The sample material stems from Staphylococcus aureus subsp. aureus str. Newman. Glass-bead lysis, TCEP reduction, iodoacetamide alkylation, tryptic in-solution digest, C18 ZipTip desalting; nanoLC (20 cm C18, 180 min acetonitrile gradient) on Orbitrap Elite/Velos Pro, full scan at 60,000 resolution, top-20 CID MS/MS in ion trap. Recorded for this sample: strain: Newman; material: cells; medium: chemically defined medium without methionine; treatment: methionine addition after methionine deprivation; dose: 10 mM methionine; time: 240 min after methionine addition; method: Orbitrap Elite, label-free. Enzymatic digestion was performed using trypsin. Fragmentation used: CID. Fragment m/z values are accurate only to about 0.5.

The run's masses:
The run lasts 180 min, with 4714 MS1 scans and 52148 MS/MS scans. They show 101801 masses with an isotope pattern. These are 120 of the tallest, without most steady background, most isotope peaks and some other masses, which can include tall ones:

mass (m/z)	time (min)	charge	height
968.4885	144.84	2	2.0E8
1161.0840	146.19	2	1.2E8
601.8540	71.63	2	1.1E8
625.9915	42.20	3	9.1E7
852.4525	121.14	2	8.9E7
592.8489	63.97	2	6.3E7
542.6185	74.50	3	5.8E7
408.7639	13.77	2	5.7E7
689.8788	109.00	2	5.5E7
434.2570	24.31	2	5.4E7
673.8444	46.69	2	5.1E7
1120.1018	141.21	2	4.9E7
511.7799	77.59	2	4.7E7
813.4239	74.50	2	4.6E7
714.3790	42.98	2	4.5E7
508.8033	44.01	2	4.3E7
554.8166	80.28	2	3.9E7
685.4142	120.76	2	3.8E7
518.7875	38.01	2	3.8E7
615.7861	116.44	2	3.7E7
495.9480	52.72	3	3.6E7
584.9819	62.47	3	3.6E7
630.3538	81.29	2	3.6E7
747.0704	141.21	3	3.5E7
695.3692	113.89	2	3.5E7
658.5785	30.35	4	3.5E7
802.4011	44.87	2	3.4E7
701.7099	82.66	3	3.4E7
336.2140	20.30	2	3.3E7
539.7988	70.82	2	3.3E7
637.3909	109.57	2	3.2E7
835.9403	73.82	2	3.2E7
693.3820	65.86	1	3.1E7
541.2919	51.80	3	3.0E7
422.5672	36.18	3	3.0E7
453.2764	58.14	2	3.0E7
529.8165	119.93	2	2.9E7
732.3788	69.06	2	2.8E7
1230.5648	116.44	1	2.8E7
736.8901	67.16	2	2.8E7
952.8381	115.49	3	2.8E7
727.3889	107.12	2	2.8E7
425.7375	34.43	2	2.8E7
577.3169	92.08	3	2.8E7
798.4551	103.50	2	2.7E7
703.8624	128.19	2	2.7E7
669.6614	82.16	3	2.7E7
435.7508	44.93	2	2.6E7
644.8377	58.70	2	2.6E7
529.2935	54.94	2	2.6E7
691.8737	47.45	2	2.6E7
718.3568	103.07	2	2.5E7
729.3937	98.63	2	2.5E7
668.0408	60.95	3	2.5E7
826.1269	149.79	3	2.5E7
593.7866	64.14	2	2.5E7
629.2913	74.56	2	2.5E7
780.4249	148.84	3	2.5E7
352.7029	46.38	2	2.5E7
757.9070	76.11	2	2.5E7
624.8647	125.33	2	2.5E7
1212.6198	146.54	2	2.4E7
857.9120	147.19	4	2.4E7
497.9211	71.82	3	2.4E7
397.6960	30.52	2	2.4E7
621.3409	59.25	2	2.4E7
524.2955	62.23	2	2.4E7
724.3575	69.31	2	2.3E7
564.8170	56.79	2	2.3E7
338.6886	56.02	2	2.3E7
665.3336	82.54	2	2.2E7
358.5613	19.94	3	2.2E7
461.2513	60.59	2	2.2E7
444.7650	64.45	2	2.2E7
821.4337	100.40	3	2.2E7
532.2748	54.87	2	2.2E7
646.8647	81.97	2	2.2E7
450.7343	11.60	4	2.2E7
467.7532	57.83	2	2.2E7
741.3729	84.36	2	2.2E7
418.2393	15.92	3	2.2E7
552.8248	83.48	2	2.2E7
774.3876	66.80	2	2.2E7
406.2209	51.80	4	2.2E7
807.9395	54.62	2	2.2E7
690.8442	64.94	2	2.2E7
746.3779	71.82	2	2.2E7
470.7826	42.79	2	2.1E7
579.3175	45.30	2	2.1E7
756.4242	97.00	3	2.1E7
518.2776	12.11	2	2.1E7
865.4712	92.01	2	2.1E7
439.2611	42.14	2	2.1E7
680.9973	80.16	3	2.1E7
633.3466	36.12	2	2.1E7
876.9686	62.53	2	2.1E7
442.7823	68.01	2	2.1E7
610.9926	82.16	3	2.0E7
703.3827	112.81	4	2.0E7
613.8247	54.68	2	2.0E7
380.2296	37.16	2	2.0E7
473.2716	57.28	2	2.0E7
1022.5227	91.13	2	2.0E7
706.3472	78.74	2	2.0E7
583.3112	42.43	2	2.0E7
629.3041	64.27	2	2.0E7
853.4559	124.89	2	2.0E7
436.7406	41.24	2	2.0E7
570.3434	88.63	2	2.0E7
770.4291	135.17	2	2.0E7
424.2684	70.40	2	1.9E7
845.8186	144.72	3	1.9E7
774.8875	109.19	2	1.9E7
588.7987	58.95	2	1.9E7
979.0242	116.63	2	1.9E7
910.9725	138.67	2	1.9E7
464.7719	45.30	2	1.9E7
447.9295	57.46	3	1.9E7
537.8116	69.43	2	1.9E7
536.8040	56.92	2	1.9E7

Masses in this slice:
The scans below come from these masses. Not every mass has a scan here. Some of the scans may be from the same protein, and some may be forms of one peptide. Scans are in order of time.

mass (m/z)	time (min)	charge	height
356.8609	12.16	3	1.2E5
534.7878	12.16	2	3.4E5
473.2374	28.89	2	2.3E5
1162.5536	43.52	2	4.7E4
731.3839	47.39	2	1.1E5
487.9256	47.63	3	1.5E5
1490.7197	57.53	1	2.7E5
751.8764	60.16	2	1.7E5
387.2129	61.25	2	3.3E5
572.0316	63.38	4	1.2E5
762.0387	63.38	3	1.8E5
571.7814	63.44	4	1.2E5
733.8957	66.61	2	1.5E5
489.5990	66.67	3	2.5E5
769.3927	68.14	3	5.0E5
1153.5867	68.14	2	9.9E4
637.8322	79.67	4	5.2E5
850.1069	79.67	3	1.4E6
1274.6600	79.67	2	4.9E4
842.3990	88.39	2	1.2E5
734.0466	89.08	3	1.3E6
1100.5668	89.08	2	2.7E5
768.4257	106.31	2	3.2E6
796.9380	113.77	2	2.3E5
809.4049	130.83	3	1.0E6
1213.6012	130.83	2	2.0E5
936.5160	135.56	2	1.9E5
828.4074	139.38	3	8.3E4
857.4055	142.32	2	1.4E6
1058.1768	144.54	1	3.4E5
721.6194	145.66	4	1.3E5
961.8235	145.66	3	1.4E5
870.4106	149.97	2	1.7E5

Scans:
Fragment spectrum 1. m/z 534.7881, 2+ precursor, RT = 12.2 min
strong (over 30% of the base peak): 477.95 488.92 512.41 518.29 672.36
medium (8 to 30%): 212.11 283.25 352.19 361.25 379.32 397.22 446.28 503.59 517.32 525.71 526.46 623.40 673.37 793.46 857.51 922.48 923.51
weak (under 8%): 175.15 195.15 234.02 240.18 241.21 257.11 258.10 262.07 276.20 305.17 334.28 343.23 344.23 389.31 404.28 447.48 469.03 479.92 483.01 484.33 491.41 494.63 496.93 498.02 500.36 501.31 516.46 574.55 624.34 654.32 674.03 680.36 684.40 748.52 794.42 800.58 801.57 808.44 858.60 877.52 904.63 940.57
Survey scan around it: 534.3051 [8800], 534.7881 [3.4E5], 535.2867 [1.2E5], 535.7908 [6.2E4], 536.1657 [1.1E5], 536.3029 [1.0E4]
Top candidate: GGPGKPEGLEK
Certainty: near certain, 99%
Runners-up: none
Source protein: Putative aldehyde dehydrogenase (SAV2122, Q99SD6)
Peaks accounted for: [(276.20, "y2"), (389.31, "y3"), (446.28, "y4"), (672.36, "y6"), (800.58, "y7"), (857.51, "y8"), (477.95, "y9 2+"), (212.11, "b3"), (397.22, "b5"), (623.40, "b7"), (680.36, "b8"), (793.46, "b9"), (922.48, "b10"), (654.32, "y6-H2O"), (379.32, "b5-H2O"), (525.71, "prec-H2O 2+"), (624.34, "b7 M+1"), (673.37, "y6 M+1"), (794.42, "b9 M+1"), (801.57, "y7 M+1"), (858.60, "y8 M+1"), (923.51, "b10 M+1")]

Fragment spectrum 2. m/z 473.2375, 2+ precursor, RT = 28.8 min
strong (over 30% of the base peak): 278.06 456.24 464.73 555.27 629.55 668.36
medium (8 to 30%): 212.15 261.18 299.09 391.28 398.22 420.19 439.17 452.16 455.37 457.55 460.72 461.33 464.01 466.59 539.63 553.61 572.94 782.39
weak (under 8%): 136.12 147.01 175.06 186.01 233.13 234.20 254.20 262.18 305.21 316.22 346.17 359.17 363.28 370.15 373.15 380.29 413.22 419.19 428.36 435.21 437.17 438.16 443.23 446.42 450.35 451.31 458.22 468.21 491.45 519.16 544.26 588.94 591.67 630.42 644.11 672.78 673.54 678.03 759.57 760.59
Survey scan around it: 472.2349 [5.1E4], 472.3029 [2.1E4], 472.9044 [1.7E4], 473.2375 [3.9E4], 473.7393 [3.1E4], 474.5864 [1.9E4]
Top candidate: YNISYASK
Certainty: near certain, 99%
Runners-up: none
Source protein: Diaminopimelate decarboxylase (lysA, A0A0H3KCP4)
Peaks accounted for: [(147.01, "y1"), (305.21, "y3"), (468.21, "y4"), (555.27, "y5"), (668.36, "y6"), (782.39, "y7"), (278.06, "b2"), (391.28, "b3"), (261.18, "b2-NH3"), (373.15, "b3-H2O"), (363.28, "a3")]

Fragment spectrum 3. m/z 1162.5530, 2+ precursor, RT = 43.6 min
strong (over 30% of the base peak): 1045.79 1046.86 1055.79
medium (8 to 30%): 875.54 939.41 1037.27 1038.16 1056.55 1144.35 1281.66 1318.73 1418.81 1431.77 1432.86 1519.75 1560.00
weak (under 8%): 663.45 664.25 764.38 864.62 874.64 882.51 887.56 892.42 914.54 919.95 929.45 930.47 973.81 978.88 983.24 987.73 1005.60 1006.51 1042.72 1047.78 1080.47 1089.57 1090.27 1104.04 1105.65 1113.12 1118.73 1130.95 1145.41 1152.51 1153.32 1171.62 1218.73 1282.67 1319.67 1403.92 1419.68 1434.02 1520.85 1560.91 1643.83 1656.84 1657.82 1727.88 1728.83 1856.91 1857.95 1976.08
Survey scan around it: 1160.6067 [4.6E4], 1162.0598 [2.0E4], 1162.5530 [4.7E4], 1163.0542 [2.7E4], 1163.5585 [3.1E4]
Top candidate: VNPGVEAHTHEFIQTGQEDSK via the M+1 peak
Certainty: very likely, 90%
Runners-up: VNPGVEAHTHEFIQ(+0.98)TGQEDSK - long shot, 5%
Source protein: Diaminopimelate decarboxylase (lysA, A0A0H3KCP4)
Peaks accounted for (top candidate): [(663.45, "y6"), (764.38, "y7"), (892.42, "y8"), (1005.60, "y9"), (1281.66, "y11"), (1418.81, "y12"), (1519.75, "y13"), (1656.84, "y14"), (1727.88, "y15"), (864.62, "y15 2+"), (1856.91, "y16"), (1055.79, "y19 2+"), (1042.72, "b10"), (1171.62, "b11"), (1318.73, "b12"), (1431.77, "b13"), (1560.00, "b14"), (1045.79, "b19 2+"), (875.54, "y8-NH3"), (1046.86, "y19-H2O 2+"), (887.56, "b9-H2O"), (1643.83, "b15-NH3"), (1153.32, "prec-H2O 2+"), (1006.51, "y9 M+1"), (1282.67, "y11 M+1"), (1319.67, "b12 M+1"), (1419.68, "y12 M+1"), (1432.86, "b13 M+1"), (1520.85, "y13 M+1"), (1560.91, "b14 M+1"), (1657.82, "y14 M+1"), (1728.83, "y15 M+1"), (1857.95, "y16 M+1")]

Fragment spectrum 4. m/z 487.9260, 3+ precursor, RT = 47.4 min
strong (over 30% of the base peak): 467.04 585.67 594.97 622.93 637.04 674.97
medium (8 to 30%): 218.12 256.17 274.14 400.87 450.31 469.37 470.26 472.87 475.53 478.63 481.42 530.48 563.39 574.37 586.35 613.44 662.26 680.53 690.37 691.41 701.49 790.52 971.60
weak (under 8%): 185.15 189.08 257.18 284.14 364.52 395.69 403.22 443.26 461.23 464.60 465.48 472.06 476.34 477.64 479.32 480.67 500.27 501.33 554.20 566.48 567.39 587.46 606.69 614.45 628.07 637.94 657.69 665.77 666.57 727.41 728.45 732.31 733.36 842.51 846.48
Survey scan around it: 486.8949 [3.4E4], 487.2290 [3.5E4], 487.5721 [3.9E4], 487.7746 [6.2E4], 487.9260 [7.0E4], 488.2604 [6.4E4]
Top candidate: LC(+57.02)ESGDIIIKDAK
Certainty: near certain, 99%
Runners-up: none
Source protein: Diaminopimelate decarboxylase (lysA, A0A0H3KCP4)
Peaks accounted for: [(218.12, "y2"), (461.23, "y4"), (574.37, "y5"), (400.87, "y7 2+"), (530.48, "y10 2+"), (594.97, "y11 2+"), (674.97, "y12 2+"), (274.14, "b2"), (403.22, "b3"), (662.26, "b6"), (622.93, "b11 2+"), (443.26, "y4-H2O"), (256.17, "b2-H2O")]

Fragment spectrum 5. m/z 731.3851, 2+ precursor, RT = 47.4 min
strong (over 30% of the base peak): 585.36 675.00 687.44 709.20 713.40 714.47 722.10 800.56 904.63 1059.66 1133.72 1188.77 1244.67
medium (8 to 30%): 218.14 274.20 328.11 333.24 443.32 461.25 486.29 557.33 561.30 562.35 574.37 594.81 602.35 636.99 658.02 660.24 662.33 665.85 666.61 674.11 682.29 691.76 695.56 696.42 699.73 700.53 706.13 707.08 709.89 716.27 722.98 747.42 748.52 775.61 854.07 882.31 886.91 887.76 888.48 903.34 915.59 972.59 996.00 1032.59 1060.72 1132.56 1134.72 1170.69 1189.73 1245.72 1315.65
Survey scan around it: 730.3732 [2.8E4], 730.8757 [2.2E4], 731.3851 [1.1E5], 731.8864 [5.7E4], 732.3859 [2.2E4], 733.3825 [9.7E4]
The same neutral mass as scan 4, at another charge and at about the same time. Shared peaks include that scan's b2, b6, y2, y4, y5 and y12 2+.
Top candidate: LC(+57.02)ESGDIIIKDAK
Certainty: near certain, 99%
Runners-up: none
Source protein: Diaminopimelate decarboxylase (lysA, A0A0H3KCP4)
Peaks accounted for: [(218.14, "y2"), (333.24, "y3"), (461.25, "y4"), (574.37, "y5"), (687.44, "y6"), (800.56, "y7"), (915.59, "y8"), (972.59, "y9"), (1059.66, "y10"), (1188.77, "y11"), (675.00, "y12 2+"), (274.20, "b2"), (662.33, "b6"), (888.48, "b8"), (1244.67, "b11"), (1315.65, "b12"), (443.32, "y4-H2O"), (557.33, "y5-NH3"), (1170.69, "y11-H2O"), (722.10, "prec-H2O 2+"), (1060.72, "y10 M+1"), (1189.73, "y11 M+1"), (1245.72, "b11 M+1")]

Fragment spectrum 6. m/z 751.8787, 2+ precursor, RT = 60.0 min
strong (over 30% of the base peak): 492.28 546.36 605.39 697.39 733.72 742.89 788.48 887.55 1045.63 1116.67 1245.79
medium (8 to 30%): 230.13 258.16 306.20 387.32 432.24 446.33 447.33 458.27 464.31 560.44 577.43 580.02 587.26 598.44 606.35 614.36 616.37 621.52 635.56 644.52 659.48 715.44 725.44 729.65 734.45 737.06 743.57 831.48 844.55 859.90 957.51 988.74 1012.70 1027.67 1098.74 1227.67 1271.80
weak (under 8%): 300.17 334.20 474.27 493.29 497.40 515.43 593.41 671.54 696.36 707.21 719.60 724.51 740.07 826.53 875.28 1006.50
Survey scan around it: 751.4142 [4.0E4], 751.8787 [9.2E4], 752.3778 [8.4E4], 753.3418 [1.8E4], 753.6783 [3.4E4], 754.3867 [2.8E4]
Top candidate: (+57.02)-SIEAGTVEINEAGR
Certainty: likely, 65%
Runners-up: none
Source protein: Putative aldehyde dehydrogenase (SAV2122, Q99SD6), if the peptide is right
Peaks accounted for: [(432.24, "y4"), (546.36, "y5"), (659.48, "y6"), (788.48, "y7"), (887.55, "y8"), (988.74, "y9"), (1045.63, "y10"), (1116.67, "y11"), (1245.79, "y12"), (258.16, "b2"), (387.32, "b3"), (458.27, "b4"), (515.43, "b5"), (616.37, "b6"), (715.44, "b7"), (844.55, "b8"), (957.51, "b9"), (1271.80, "b12"), (1227.67, "y12-H2O"), (497.40, "b5-H2O"), (598.44, "b6-H2O"), (697.39, "b7-H2O"), (826.53, "b8-H2O"), (230.13, "a2"), (742.89, "prec-H2O 2+")]

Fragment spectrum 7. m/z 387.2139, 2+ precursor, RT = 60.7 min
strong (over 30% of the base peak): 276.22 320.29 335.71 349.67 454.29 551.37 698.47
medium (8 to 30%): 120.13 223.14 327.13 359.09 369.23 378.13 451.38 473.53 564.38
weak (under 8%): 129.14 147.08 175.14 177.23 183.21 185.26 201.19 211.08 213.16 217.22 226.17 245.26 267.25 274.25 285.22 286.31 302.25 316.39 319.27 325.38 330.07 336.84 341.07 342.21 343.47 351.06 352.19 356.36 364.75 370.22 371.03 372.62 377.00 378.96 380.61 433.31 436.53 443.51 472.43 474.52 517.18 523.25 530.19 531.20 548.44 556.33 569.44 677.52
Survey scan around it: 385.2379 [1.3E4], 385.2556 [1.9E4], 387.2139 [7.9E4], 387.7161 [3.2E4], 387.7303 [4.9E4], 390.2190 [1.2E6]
Top candidate: KPDLPFG
Certainty: near certain, 98%
Runners-up: none
Source protein: Putative aldehyde dehydrogenase (SAV2122, Q99SD6)
Peaks accounted for: [(223.14, "y2"), (320.29, "y3"), (433.31, "y4"), (548.44, "y5"), (226.17, "b2"), (454.29, "b4"), (551.37, "b5"), (276.22, "b5 2+"), (698.47, "b6"), (349.67, "b6 2+"), (302.25, "y3-H2O"), (378.13, "prec-H2O 2+"), (120.13, "imm. F")]

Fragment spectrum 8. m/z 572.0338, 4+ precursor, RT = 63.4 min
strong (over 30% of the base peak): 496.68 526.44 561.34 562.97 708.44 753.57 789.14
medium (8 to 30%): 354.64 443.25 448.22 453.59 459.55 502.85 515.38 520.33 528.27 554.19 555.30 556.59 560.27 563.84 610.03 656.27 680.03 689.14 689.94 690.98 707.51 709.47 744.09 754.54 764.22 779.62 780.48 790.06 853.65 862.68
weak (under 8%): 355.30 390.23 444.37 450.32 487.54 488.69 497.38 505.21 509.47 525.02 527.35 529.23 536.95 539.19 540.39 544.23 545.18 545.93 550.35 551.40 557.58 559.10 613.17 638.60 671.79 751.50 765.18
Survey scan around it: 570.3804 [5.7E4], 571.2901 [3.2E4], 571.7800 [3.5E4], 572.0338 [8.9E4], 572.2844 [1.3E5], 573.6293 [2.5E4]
Top candidate: GVHC(+57.02)HIGSQIEGTEAFIETAK via the M+1 peak
Certainty: near certain, 99%
Runners-up: none
Source protein: Diaminopimelate decarboxylase (lysA, A0A0H3KCP4)
Peaks accounted for: [(448.22, "y4"), (561.34, "y5"), (708.44, "y6"), (779.62, "y7"), (610.03, "b11 2+"), (689.14, "b13 2+"), (753.57, "b14 2+"), (789.14, "b15 2+"), (526.44, "b15 3+"), (862.68, "b16 2+"), (680.03, "b13-H2O 2+"), (709.47, "y6 M+1")]

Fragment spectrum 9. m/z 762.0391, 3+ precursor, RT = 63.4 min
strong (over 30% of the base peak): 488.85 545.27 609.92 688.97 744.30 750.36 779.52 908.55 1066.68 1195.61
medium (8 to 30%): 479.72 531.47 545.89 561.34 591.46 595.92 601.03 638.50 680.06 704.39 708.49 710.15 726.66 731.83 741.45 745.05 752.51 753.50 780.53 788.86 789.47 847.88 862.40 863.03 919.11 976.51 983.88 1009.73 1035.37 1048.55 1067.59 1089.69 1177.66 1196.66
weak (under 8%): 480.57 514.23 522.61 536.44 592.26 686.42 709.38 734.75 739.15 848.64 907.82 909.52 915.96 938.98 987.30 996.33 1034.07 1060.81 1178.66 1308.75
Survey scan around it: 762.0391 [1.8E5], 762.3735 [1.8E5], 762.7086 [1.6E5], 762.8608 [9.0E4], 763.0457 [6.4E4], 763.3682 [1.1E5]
Top candidate: GVHC(+57.02)HIGSQIEGTEAFIETAK
Certainty: near certain, 99%
Runners-up: none
Source protein: Diaminopimelate decarboxylase (lysA, A0A0H3KCP4)
Peaks accounted for: [(561.34, "y5"), (708.49, "y6"), (779.52, "y7"), (908.55, "y8"), (1009.73, "y9"), (1066.68, "y10"), (1195.61, "y11"), (1308.75, "y12"), (847.88, "y16 2+"), (915.96, "y17 2+"), (996.33, "y18 2+"), (591.46, "b5"), (704.39, "b6"), (976.51, "b9"), (488.85, "b9 2+"), (1089.69, "b10"), (545.27, "b10 2+"), (609.92, "b11 2+"), (638.50, "b12 2+"), (688.97, "b13 2+"), (788.86, "b15 2+"), (862.40, "b16 2+"), (919.11, "b17 2+"), (983.88, "b18 2+"), (1034.07, "b19 2+"), (1177.66, "y11-H2O"), (686.42, "b6-H2O"), (536.44, "b10-H2O 2+"), (601.03, "b11-H2O 2+"), (680.06, "b13-H2O 2+"), (710.15, "y13-H2O 2+ or y19 3+"), (753.50, "b14 2+ or y14-H2O 2+"), (709.38, "y6 M+1"), (780.53, "y7 M+1"), (909.52, "y8 M+1"), (1067.59, "y10 M+1"), (1196.66, "y11 M+1")]

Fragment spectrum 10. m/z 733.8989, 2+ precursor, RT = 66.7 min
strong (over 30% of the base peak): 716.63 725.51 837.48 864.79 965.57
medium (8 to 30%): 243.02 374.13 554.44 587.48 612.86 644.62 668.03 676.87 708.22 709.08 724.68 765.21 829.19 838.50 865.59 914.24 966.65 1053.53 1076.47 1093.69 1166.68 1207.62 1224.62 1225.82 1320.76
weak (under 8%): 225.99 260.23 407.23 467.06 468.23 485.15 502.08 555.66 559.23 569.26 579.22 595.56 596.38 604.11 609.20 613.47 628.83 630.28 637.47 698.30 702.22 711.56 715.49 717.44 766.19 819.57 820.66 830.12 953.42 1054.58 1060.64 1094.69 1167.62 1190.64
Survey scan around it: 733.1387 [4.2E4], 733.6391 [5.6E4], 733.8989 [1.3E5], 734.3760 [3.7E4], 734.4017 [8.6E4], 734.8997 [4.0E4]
Top candidate: NQMQKPSVFFLK
Certainty: near certain, 99%
Runners-up: none
Source protein: Diaminopimelate decarboxylase (lysA, A0A0H3KCP4)
Peaks accounted for: [(260.23, "y2"), (407.23, "y3"), (554.44, "y4"), (837.48, "y7"), (965.57, "y8"), (1093.69, "y9"), (1224.62, "y10"), (612.86, "y10 2+"), (676.87, "y11 2+"), (243.02, "b2"), (374.13, "b3"), (502.08, "b4"), (630.28, "b5"), (1060.64, "b9"), (1207.62, "b10"), (1320.76, "b11"), (819.57, "y7-H2O"), (1076.47, "y9-NH3"), (668.03, "y11-H2O 2+"), (225.99, "b2-NH3"), (485.15, "b4-NH3"), (1190.64, "b10-NH3"), (724.68, "prec-H2O 2+"), (838.50, "y7 M+1"), (966.65, "y8 M+1"), (1094.69, "y9 M+1"), (1225.82, "y10 M+1")]

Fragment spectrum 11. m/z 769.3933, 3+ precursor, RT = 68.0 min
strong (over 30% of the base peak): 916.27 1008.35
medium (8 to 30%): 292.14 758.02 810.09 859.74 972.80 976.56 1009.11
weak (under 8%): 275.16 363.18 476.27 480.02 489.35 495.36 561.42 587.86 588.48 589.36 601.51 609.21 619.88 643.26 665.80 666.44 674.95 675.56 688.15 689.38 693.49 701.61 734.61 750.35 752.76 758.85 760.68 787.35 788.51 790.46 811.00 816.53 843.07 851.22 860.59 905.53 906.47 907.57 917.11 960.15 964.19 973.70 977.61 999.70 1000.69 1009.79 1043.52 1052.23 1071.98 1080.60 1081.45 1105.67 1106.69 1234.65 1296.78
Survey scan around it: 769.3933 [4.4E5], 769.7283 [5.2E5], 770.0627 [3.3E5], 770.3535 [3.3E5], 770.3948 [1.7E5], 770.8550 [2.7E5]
Top candidate: YQALLVNRNEEADDSVTIAGK
Certainty: near certain, 99%
Runners-up: none
Source protein: Diaminopimelate decarboxylase (lysA, A0A0H3KCP4)
Peaks accounted for: [(275.16, "y3"), (489.35, "y5"), (588.48, "y6"), (675.56, "y7"), (790.46, "y8"), (905.53, "y9"), (976.56, "y10"), (1105.67, "y11"), (1234.65, "y12"), (810.09, "y15 2+"), (916.27, "y17 2+"), (972.80, "y18 2+"), (1008.35, "y19 2+"), (292.14, "b2"), (363.18, "b3"), (476.27, "b4"), (601.51, "b10 2+"), (701.61, "b12 2+"), (816.53, "b14 2+"), (960.15, "b17 2+"), (1052.23, "b19 2+"), (1080.60, "b20 2+"), (859.74, "y16 2+ or b15 2+"), (906.47, "y9 M+1"), (977.61, "y10 M+1")]

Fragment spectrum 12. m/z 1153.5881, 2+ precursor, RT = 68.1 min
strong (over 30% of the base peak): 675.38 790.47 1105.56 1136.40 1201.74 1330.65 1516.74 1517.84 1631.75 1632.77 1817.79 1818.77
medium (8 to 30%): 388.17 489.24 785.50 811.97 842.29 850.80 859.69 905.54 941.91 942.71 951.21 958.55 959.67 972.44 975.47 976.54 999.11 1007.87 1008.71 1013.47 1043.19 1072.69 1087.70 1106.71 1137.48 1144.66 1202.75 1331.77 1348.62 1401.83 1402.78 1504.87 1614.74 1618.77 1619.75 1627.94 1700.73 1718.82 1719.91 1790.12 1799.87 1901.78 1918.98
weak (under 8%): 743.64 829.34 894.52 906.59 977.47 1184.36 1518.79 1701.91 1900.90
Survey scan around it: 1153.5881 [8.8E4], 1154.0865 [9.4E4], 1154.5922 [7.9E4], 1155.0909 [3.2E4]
The same neutral mass as scan 11, in a different charge state and at about the same time. Shared peaks include scan 11's y5, y7, y8, y9, y10, y11 and y18 2+.
Top candidate: YQALLVNRNEEADDSVTIAGK
Certainty: near certain, 99%
Runners-up: none
Source protein: Diaminopimelate decarboxylase (lysA, A0A0H3KCP4)
Peaks accounted for: [(388.17, "y4"), (489.24, "y5"), (675.38, "y7"), (790.47, "y8"), (905.54, "y9"), (976.54, "y10"), (1105.56, "y11"), (1348.62, "y13"), (1504.87, "y14"), (1618.77, "y15"), (859.69, "y16 2+"), (972.44, "y18 2+"), (958.55, "b8"), (1072.69, "b9"), (1201.74, "b10"), (1330.65, "b11"), (1401.83, "b12"), (1516.74, "b13"), (1631.75, "b14"), (1718.82, "b15"), (1817.79, "b16"), (1918.98, "b17"), (999.11, "y19-H2O 2+"), (785.50, "b7-NH3"), (1614.74, "b14-NH3"), (1799.87, "b16-H2O"), (1900.90, "b17-H2O"), (1700.73, "b15-H2O or y16-NH3"), (1144.66, "prec-H2O 2+"), (906.59, "y9 M+1"), (977.47, "y10 M+1"), (1106.71, "y11 M+1"), (1202.75, "b10 M+1"), (1331.77, "b11 M+1"), (1402.78, "b12 M+1"), (1517.84, "b13 M+1"), (1619.75, "y15 M+1"), (1632.77, "b14 M+1"), (1719.91, "b15 M+1"), (1818.77, "b16 M+1"), (1901.78, "b17-H2O M+1")]

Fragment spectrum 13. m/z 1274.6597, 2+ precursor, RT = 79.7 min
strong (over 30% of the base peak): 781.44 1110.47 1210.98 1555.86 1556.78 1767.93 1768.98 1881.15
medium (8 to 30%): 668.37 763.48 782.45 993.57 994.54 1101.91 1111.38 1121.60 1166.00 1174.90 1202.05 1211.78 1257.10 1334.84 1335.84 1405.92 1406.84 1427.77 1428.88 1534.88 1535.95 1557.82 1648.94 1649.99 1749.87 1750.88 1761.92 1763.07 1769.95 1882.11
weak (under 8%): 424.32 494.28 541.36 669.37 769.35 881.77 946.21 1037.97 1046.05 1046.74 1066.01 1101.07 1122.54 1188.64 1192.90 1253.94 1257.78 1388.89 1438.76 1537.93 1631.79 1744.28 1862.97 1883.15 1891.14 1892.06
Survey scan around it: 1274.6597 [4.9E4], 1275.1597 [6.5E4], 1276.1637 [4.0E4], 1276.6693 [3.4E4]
Top candidate: SIEAGTVEINEAGRKPDLPFGGYK
Certainty: near certain, 99%
Runners-up: none
Source protein: Putative aldehyde dehydrogenase (SAV2122, Q99SD6)
Peaks accounted for: [(424.32, "y4"), (668.37, "y6"), (781.44, "y7"), (993.57, "y9"), (1121.60, "y10"), (1334.84, "y12"), (1405.92, "y13"), (1534.88, "y14"), (1648.94, "y15"), (1761.92, "y16"), (881.77, "y16 2+"), (1891.14, "y17"), (946.21, "y17 2+"), (1046.05, "y19 2+"), (1110.47, "y21 2+"), (1174.90, "y22 2+"), (1427.77, "b14"), (1555.86, "b15"), (1767.93, "b17"), (1881.15, "b18"), (763.48, "y7-H2O"), (1388.89, "y13-NH3"), (1631.79, "y15-NH3"), (541.36, "b6-H2O"), (769.35, "b8-H2O"), (1537.93, "b15-H2O"), (1749.87, "b17-H2O"), (1750.88, "b17-NH3"), (1862.97, "b18-H2O"), (669.37, "y6 M+1"), (782.45, "y7 M+1"), (994.54, "y9 M+1"), (1122.54, "y10 M+1"), (1406.84, "y13 M+1"), (1428.88, "b14 M+1"), (1535.95, "y14 M+1"), (1556.78, "b15 M+1"), (1649.99, "y15 M+1"), (1763.07, "y16 M+1"), (1768.98, "b17 M+1"), (1882.11, "b18 M+1"), (1892.06, "y17 M+1")]

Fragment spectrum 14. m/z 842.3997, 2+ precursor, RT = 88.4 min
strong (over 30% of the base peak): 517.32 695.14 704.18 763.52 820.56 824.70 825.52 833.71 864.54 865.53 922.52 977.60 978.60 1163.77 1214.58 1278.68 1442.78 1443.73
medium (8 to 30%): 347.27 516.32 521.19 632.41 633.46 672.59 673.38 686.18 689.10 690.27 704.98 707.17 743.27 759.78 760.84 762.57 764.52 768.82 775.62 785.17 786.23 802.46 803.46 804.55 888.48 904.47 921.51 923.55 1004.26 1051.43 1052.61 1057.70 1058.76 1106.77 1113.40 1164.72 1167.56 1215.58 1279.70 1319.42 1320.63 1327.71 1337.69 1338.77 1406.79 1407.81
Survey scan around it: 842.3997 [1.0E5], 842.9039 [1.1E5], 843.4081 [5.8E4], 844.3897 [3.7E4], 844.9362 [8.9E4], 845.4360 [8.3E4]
Top candidate: YNQN(+0.98)GELTMDGISLK
Certainty: near certain, 98%
Runners-up: none
Source protein: Diaminopimelate decarboxylase (lysA, A0A0H3KCP4)
Peaks accounted for: [(347.27, "y3"), (517.32, "y5"), (632.41, "y6"), (763.52, "y7"), (864.54, "y8"), (977.60, "y9"), (1106.77, "y10"), (1163.77, "y11"), (1278.68, "y12"), (1406.79, "y13"), (704.18, "y13 2+"), (521.19, "b4"), (820.56, "b7"), (921.51, "b8"), (1167.56, "b10"), (1337.69, "b12"), (690.27, "b6-NH3"), (802.46, "b7-H2O"), (803.46, "b7-NH3"), (904.47, "b8-NH3"), (1320.63, "b12-NH3"), (833.71, "prec-H2O 2+"), (633.46, "y6 M+1"), (764.52, "y7 M+1"), (804.55, "b7-NH3 M+1"), (865.53, "y8 M+1"), (978.60, "y9 M+1"), (1164.72, "y11 M+1"), (1279.70, "y12 M+1"), (1338.77, "b12 M+1"), (1407.81, "y13 M+1")]

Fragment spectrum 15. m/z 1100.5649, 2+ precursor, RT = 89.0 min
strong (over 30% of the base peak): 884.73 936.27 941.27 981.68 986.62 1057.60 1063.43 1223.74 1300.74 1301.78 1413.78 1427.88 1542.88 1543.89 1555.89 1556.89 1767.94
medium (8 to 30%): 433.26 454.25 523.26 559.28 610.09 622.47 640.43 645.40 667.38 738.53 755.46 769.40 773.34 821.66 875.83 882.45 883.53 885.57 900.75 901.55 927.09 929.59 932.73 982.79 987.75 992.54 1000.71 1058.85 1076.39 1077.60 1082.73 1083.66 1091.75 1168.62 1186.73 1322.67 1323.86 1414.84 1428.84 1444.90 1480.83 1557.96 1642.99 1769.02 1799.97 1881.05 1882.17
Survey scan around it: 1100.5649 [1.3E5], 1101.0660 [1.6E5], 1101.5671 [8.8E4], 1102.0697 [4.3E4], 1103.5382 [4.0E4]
Relative to scan 13, this peptide measures about 348.19 Da lighter. Shared peaks include scan 13's b14, b15, b17 and b18. Moved by the same mass: that scan's y7 to 433.26 (y4 here), y9 to 645.40 (y6 here), y10 to 773.34 (y7 here), y12 to 986.62 (y9 here), y13 to 1057.60 (y10 here).
Top candidate: SIEAGTVEINEAGRKPDLPFG
Certainty: near certain, 99%
Runners-up: none
Source protein: Putative aldehyde dehydrogenase (SAV2122, Q99SD6)
Peaks accounted for: [(433.26, "y4"), (645.40, "y6"), (773.34, "y7"), (929.59, "y8"), (986.62, "y9"), (1057.60, "y10"), (1186.73, "y11"), (1300.74, "y12"), (1413.78, "y13"), (1542.88, "y14"), (821.66, "y15 2+"), (1799.97, "y17"), (900.75, "y17 2+"), (936.27, "y18 2+"), (1000.71, "y19 2+"), (559.28, "b6"), (1427.88, "b14"), (1555.89, "b15"), (1767.94, "b17"), (884.73, "b17 2+"), (1881.05, "b18"), (941.27, "b18 2+"), (1063.43, "b20 2+"), (755.46, "y7-H2O"), (1168.62, "y11-H2O"), (927.09, "y18-H2O 2+"), (640.43, "b7-H2O"), (769.40, "b8-H2O"), (882.45, "b9-H2O"), (1091.75, "prec-H2O 2+"), (987.75, "y9 M+1"), (1301.78, "y12 M+1"), (1414.84, "y13 M+1"), (1428.84, "b14 M+1"), (1543.89, "y14 M+1"), (1556.89, "b15 M+1"), (1769.02, "b17 M+1"), (1882.17, "b18 M+1")]

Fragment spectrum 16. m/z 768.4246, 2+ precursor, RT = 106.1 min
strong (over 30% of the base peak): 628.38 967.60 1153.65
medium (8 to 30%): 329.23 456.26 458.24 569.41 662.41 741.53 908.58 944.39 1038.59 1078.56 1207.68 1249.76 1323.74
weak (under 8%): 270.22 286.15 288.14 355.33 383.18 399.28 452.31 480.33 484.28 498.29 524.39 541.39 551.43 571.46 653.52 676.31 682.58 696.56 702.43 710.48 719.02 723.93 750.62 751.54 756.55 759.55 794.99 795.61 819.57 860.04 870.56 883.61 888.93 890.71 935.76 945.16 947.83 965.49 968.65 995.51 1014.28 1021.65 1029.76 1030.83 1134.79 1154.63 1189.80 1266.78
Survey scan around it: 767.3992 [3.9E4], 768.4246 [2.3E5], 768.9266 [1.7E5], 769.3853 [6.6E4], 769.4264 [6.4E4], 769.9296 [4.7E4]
Top candidate: VLGIDAPEIGIEPGR
Certainty: near certain, 99%
Runners-up: none
Source protein: Diaminopimelate decarboxylase (lysA, A0A0H3KCP4)
Peaks accounted for: [(329.23, "y3"), (458.24, "y4"), (571.46, "y5"), (628.38, "y6"), (741.53, "y7"), (870.56, "y8"), (967.60, "y9"), (484.28, "y9 2+"), (1038.59, "y10"), (1153.65, "y11"), (1266.78, "y12"), (1323.74, "y13"), (662.41, "y13 2+"), (719.02, "y14 2+"), (270.22, "b3"), (383.18, "b4"), (498.29, "b5"), (569.41, "b6"), (795.61, "b8"), (908.58, "b9"), (965.49, "b10"), (1078.56, "b11"), (1207.68, "b12"), (1021.65, "y10-NH3"), (1249.76, "y12-NH3"), (480.33, "b5-H2O"), (551.43, "b6-H2O"), (1189.80, "b12-H2O"), (355.33, "a4"), (541.39, "a6"), (759.55, "prec-H2O 2+"), (968.65, "y9 M+1"), (1154.63, "y11 M+1")]

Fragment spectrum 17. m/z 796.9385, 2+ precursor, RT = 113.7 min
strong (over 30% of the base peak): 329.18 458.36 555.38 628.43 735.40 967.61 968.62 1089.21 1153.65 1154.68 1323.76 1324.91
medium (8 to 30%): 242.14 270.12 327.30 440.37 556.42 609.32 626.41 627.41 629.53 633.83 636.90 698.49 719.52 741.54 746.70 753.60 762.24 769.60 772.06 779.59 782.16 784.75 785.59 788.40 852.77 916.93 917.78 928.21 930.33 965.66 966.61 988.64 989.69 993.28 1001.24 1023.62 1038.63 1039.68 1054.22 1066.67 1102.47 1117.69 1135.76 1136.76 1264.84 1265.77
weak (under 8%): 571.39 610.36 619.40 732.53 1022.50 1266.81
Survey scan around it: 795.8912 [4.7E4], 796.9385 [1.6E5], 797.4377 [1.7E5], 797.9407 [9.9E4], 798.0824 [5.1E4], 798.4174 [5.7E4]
Against scan 16, this peptide measures about 57.03 Da heavier. Recurring here: that scan's y4, y5, y6, y7, y9, y10, y11 and y13. Shifted by that mass: that scan's b3 to 327.30, b4 to 440.37, b5 to 555.38, b6 to 626.41, b9 to 965.66.
Top candidate: (+57.02)-VLGIDAPEIGIEPGR
Certainty: likely, 75%
Runners-up: none
Source protein: Diaminopimelate decarboxylase (lysA, A0A0H3KCP4), if the peptide is right
Peaks accounted for: [(329.18, "y3"), (458.36, "y4"), (571.39, "y5"), (628.43, "y6"), (741.54, "y7"), (967.61, "y9"), (1038.63, "y10"), (1153.65, "y11"), (633.83, "y12 2+"), (1323.76, "y13"), (270.12, "b2"), (327.30, "b3"), (440.37, "b4"), (555.38, "b5"), (626.41, "b6"), (965.66, "b9"), (1022.50, "b10"), (1135.76, "b11"), (1264.84, "b12"), (1117.69, "b11-H2O"), (556.42, "b5 M+1"), (627.41, "b6 M+1"), (629.53, "y6 M+1"), (968.62, "y9 M+1"), (1136.76, "b11 M+1"), (1154.68, "y11 M+1"), (1265.77, "b12 M+1")]

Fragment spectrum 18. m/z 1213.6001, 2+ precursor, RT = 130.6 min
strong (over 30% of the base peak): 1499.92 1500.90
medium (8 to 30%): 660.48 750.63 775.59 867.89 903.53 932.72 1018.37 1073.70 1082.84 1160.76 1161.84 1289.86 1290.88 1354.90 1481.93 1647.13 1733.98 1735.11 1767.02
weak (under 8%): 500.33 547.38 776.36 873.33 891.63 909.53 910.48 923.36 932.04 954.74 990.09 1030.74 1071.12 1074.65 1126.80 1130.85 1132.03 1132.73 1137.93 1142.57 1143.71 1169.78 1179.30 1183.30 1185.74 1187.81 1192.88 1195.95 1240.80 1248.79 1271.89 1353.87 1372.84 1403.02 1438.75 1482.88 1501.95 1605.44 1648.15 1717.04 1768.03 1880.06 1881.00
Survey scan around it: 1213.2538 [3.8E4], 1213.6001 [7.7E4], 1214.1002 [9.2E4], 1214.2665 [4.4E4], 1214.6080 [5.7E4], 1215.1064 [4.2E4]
Top candidate: YVEGDESFPIESGIKDITDAIK
Certainty: near certain, 99%
Runners-up: none
Source protein: Diaminopimelate decarboxylase (lysA, A0A0H3KCP4)
Peaks accounted for: [(547.38, "y5"), (660.48, "y6"), (775.59, "y7"), (903.53, "y8"), (1073.70, "y10"), (1160.76, "y11"), (1289.86, "y12"), (1403.02, "y13"), (1499.92, "y14"), (750.63, "y14 2+"), (1647.13, "y15"), (1733.98, "y16"), (867.89, "y16 2+"), (1018.37, "y19 2+"), (1082.84, "y20 2+"), (1353.87, "b12"), (1767.02, "b16"), (1880.06, "b17"), (1271.89, "y12-H2O"), (1481.93, "y14-H2O"), (1717.04, "y16-NH3"), (909.53, "b8-H2O"), (1248.79, "b11-H2O"), (1074.65, "y10 M+1"), (1161.84, "y11 M+1"), (1290.88, "y12 M+1"), (1500.90, "y14 M+1"), (1648.15, "y15 M+1"), (1735.11, "y16 M+1"), (1768.03, "b16 M+1"), (1881.00, "b17 M+1")]

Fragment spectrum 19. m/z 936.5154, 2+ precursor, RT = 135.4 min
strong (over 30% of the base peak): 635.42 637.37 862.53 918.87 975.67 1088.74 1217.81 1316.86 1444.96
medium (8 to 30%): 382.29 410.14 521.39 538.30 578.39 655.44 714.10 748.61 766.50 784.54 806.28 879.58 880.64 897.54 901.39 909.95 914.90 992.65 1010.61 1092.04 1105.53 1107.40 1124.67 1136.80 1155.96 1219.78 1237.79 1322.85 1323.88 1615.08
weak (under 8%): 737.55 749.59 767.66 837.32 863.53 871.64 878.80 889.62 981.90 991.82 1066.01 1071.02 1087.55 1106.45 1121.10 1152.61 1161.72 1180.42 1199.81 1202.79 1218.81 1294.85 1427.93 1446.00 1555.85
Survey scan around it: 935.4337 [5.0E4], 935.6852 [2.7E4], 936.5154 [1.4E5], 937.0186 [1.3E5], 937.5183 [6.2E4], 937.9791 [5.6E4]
Top candidate: EQGIQVELLNLGGGFGIK
Certainty: near certain, 99%
Runners-up: none
Source protein: Diaminopimelate decarboxylase (lysA, A0A0H3KCP4)
Peaks accounted for: [(521.39, "y5"), (578.39, "y6"), (635.42, "y7"), (748.61, "y8"), (862.53, "y9"), (975.67, "y10"), (1088.74, "y11"), (1217.81, "y12"), (1316.86, "y13"), (1444.96, "y14"), (1615.08, "y16"), (655.44, "b6"), (784.54, "b7"), (897.54, "b8"), (1010.61, "b9"), (1124.67, "b10"), (1237.79, "b11"), (1294.85, "b12"), (1555.85, "b15"), (1199.81, "y12-H2O"), (1427.93, "y14-NH3"), (714.10, "y14-H2O 2+"), (538.30, "b5-H2O"), (637.37, "b6-H2O"), (766.50, "b7-H2O"), (879.58, "b8-H2O"), (992.65, "b9-H2O"), (1219.78, "b11-H2O"), (749.59, "y8 M+1"), (767.66, "b7-H2O M+1"), (863.53, "y9 M+1"), (880.64, "b8-H2O M+1"), (1218.81, "y12 M+1"), (1446.00, "y14 M+1")]

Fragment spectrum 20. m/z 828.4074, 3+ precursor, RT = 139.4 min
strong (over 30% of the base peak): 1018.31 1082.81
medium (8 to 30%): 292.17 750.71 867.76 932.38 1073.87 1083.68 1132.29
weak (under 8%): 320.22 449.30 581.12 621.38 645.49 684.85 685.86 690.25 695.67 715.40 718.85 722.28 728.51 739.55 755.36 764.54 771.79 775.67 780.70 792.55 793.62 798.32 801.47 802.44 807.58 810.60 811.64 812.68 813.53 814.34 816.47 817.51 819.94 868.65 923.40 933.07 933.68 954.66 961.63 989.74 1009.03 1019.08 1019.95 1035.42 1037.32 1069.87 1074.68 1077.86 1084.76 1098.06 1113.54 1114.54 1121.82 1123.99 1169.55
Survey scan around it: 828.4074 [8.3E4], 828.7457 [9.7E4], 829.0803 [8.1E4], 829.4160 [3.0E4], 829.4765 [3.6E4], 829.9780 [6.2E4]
Compared with scan 18, this peptide measures about 57.01 Da heavier. Recurring here: that scan's y7, y10, y14 2+, y16 2+, y19 2+ and y20 2+.
Top candidate: (+57.02)-YVEGDESFPIESGIKDITDAIK
Certainty: very likely, 85%
Runners-up: none
Source protein: Diaminopimelate decarboxylase (lysA, A0A0H3KCP4)
Peaks accounted for: [(775.67, "y7"), (1073.87, "y10"), (750.71, "y14 2+"), (867.76, "y16 2+"), (932.38, "y17 2+"), (989.74, "y18 2+"), (1018.31, "y19 2+"), (1082.81, "y20 2+"), (1132.29, "y21 2+"), (755.36, "y21 3+"), (320.22, "b2"), (449.30, "b3"), (292.17, "a2"), (1074.68, "y10 M+1")]

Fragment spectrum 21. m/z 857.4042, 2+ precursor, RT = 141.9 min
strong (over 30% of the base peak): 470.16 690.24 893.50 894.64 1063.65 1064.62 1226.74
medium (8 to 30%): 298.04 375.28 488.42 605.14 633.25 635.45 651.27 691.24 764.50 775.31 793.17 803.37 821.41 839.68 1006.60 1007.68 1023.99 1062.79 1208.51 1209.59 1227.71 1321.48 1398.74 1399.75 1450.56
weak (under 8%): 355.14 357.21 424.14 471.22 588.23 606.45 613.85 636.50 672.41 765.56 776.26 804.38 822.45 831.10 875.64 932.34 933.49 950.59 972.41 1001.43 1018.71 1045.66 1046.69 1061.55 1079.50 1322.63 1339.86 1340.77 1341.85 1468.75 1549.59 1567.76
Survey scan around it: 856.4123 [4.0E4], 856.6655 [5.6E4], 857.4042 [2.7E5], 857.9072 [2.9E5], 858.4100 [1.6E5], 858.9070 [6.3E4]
Top candidate: EWGDYGIEEFLEVK
Certainty: near certain, 99%
Runners-up: none
Source protein: Putative aldehyde dehydrogenase (SAV2122, Q99SD6)
Peaks accounted for: [(375.28, "y3"), (488.42, "y4"), (635.45, "y5"), (764.50, "y6"), (893.50, "y7"), (1006.60, "y8"), (1063.65, "y9"), (1226.74, "y10"), (613.85, "y10 2+"), (1341.85, "y11"), (1398.74, "y12"), (793.17, "y13 2+"), (651.27, "b5"), (821.41, "b7"), (950.59, "b8"), (1079.50, "b9"), (1468.75, "b12"), (357.21, "y3-H2O"), (875.64, "y7-H2O"), (1045.66, "y9-H2O"), (298.04, "b2-H2O"), (355.14, "b3-H2O"), (470.16, "b4-H2O"), (633.25, "b5-H2O"), (690.24, "b6-H2O"), (803.37, "b7-H2O"), (932.34, "b8-H2O"), (1061.55, "b9-H2O"), (1208.51, "b10-H2O"), (471.22, "b4-H2O M+1"), (636.50, "y5 M+1"), (691.24, "b6-H2O M+1"), (765.56, "y6 M+1"), (822.45, "b7 M+1"), (894.64, "y7 M+1"), (1007.68, "y8 M+1"), (1064.62, "y9 M+1"), (1209.59, "b10-H2O M+1"), (1227.71, "y10 M+1"), (1399.75, "y12 M+1")]

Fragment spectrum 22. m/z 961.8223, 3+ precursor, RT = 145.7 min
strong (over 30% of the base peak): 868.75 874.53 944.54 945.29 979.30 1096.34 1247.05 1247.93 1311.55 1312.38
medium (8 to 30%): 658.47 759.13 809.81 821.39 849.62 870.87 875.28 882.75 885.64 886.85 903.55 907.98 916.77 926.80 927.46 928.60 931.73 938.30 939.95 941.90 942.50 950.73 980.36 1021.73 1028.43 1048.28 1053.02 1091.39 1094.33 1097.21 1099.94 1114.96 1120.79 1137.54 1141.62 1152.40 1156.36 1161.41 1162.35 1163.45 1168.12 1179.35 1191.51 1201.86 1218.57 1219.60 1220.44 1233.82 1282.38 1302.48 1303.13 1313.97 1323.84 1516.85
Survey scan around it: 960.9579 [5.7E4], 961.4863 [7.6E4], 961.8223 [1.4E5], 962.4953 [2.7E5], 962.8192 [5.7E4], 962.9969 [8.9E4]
Relative to scan 18, this peptide measures about 457.26 Da heavier. Shifted by that mass, divided by the ion's charge: that scan's y14 2+ to 979.30 (y18 2+ here), y16 2+ to 1096.34 (y20 2+ here), y19 2+ to 1247.05 (y23 2+ here), y20 2+ to 1311.55 (y24 2+ here).
Top candidate: YVEGDESFPIESGIKDITDAIKSEIK
Certainty: very likely, 90%
Runners-up: none
Source protein: Diaminopimelate decarboxylase (lysA, A0A0H3KCP4)
Peaks accounted for: [(903.55, "y8"), (809.81, "y15 2+"), (979.30, "y18 2+"), (1096.34, "y20 2+"), (1247.05, "y23 2+"), (1311.55, "y24 2+"), (927.46, "b8"), (1137.54, "b10"), (928.60, "b8 M+1")]

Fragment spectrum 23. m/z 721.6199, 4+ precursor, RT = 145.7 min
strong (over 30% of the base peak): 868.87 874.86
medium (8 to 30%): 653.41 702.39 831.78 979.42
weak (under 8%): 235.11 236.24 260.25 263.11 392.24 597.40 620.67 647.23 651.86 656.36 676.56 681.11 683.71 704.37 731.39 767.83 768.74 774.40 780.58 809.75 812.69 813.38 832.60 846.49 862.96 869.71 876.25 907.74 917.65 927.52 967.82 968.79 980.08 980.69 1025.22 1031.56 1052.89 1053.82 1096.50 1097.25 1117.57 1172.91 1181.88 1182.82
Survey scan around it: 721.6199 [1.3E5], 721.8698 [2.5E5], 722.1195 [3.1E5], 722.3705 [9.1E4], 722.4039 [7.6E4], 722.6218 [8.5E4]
Top candidate: YVEGDESFPIESGIKDITDAIKSEIK
Certainty: near certain, 99%
Runners-up: none
Source protein: Diaminopimelate decarboxylase (lysA, A0A0H3KCP4)
Peaks accounted for: [(979.42, "y18 2+"), (653.41, "y18 3+"), (1052.89, "y19 2+"), (702.39, "y19 3+"), (1096.50, "y20 2+"), (731.39, "y20 3+"), (774.40, "y21 3+"), (812.69, "y22 3+"), (831.78, "y23 3+"), (263.11, "b2"), (235.11, "a2"), (868.87, "y24-H2O 3+ or y24-NH3 3+"), (874.86, "y24 3+ or b16-H2O 2+")]

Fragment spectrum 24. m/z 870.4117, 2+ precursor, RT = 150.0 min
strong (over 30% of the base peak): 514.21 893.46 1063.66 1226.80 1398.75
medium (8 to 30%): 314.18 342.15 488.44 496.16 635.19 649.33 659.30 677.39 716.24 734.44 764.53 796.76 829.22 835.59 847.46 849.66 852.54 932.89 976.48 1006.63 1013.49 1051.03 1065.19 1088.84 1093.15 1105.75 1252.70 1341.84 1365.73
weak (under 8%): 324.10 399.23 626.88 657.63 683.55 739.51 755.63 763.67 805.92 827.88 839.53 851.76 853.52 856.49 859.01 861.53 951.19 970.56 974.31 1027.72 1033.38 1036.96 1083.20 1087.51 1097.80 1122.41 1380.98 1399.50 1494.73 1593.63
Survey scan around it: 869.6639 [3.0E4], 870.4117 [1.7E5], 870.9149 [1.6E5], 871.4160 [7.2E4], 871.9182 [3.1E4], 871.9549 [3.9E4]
Against scan 21, the neutral mass is about 26.02 Da heavier. Recurring here: scan 21's y5, y6, y7, y8, y9, y10, y11 and y12. Moved by the same mass: that scan's b5 to 677.39, b7 to 847.46, b8 to 976.48, b9 to 1105.75, b12 to 1494.73.
Top candidate: (+26.02)-EWGDYGIEEFLEVK
Certainty: likely, 75%
Runners-up: none
Source protein: Putative aldehyde dehydrogenase (SAV2122, Q99SD6), if the peptide is right
Peaks accounted for: [(488.44, "y4"), (635.19, "y5"), (764.53, "y6"), (893.46, "y7"), (1006.63, "y8"), (1063.66, "y9"), (1226.80, "y10"), (1341.84, "y11"), (1398.75, "y12"), (342.15, "b2"), (399.23, "b3"), (514.21, "b4"), (677.39, "b5"), (734.44, "b6"), (847.46, "b7"), (976.48, "b8"), (1105.75, "b9"), (1252.70, "b10"), (1365.73, "b11"), (1494.73, "b12"), (1593.63, "b13"), (324.10, "b2-H2O"), (496.16, "b4-H2O"), (659.30, "b5-H2O"), (716.24, "b6-H2O"), (1087.51, "b9-H2O"), (314.18, "a2"), (649.33, "a5"), (861.53, "prec-H2O 2+")]

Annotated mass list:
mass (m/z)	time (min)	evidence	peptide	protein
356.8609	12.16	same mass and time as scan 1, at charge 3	GGPGKPEGLEK	SAV2122
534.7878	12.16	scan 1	GGPGKPEGLEK	SAV2122
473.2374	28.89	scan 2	YNISYASK	lysA
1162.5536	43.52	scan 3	VNPGVEAHTHEFIQTGQEDSK via the M+1 peak	lysA
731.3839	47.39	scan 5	LC(+57.02)ESGDIIIKDAK	lysA
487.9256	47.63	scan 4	LC(+57.02)ESGDIIIKDAK	lysA
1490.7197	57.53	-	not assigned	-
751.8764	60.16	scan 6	(+57.02)-SIEAGTVEINEAGR (uncertain)	SAV2122, if the peptide is right
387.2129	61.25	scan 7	KPDLPFG	SAV2122
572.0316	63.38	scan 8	GVHC(+57.02)HIGSQIEGTEAFIETAK via the M+1 peak	lysA
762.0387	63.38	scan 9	GVHC(+57.02)HIGSQIEGTEAFIETAK	lysA
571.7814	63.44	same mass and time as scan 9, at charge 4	GVHC(+57.02)HIGSQIEGTEAFIETAK	lysA
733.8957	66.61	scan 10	NQMQKPSVFFLK	lysA
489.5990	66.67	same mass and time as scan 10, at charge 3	NQMQKPSVFFLK	lysA
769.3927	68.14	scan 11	YQALLVNRNEEADDSVTIAGK	lysA
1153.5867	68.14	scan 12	YQALLVNRNEEADDSVTIAGK	lysA
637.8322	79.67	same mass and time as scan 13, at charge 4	SIEAGTVEINEAGRKPDLPFGGYK	SAV2122
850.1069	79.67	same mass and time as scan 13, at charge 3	SIEAGTVEINEAGRKPDLPFGGYK	SAV2122
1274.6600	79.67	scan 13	SIEAGTVEINEAGRKPDLPFGGYK	SAV2122
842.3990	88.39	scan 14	YNQN(+0.98)GELTMDGISLK	lysA
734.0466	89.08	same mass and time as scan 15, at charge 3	SIEAGTVEINEAGRKPDLPFG	SAV2122
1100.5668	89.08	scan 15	SIEAGTVEINEAGRKPDLPFG	SAV2122
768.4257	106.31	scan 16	VLGIDAPEIGIEPGR	lysA
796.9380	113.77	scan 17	(+57.02)-VLGIDAPEIGIEPGR (uncertain)	lysA, if the peptide is right
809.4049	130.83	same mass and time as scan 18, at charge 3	YVEGDESFPIESGIKDITDAIK	lysA
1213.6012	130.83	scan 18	YVEGDESFPIESGIKDITDAIK	lysA
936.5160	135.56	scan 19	EQGIQVELLNLGGGFGIK	lysA
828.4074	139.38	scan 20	(+57.02)-YVEGDESFPIESGIKDITDAIK	lysA
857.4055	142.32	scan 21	EWGDYGIEEFLEVK	SAV2122
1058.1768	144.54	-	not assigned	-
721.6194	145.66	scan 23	YVEGDESFPIESGIKDITDAIKSEIK	lysA
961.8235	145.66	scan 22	YVEGDESFPIESGIKDITDAIKSEIK	lysA
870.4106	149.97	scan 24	(+26.02)-EWGDYGIEEFLEVK (uncertain)	SAV2122, if the peptide is right

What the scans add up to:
- Scans 1, 7, 13, 15 and 21: 5 peptides of Putative aldehyde dehydrogenase (SAV2122, Q99SD6). These scans cover residues 347-357, 425-448 and 455-468 of its 475 residues. Scans 6 and 24 may belong here too.
- Scans 2, 3, 4, 5, 8, 9, 10, 11, 12, 14, 16, 18, 19, 20, 22 and 23: 11 peptides of Diaminopimelate decarboxylase (lysA, A0A0H3KCP4). These scans cover residues 5-19, 55-62, 149-169, 196-216, 224-282, 327-360 and 388-399 of its 421 residues. Scan 17 may belong here too.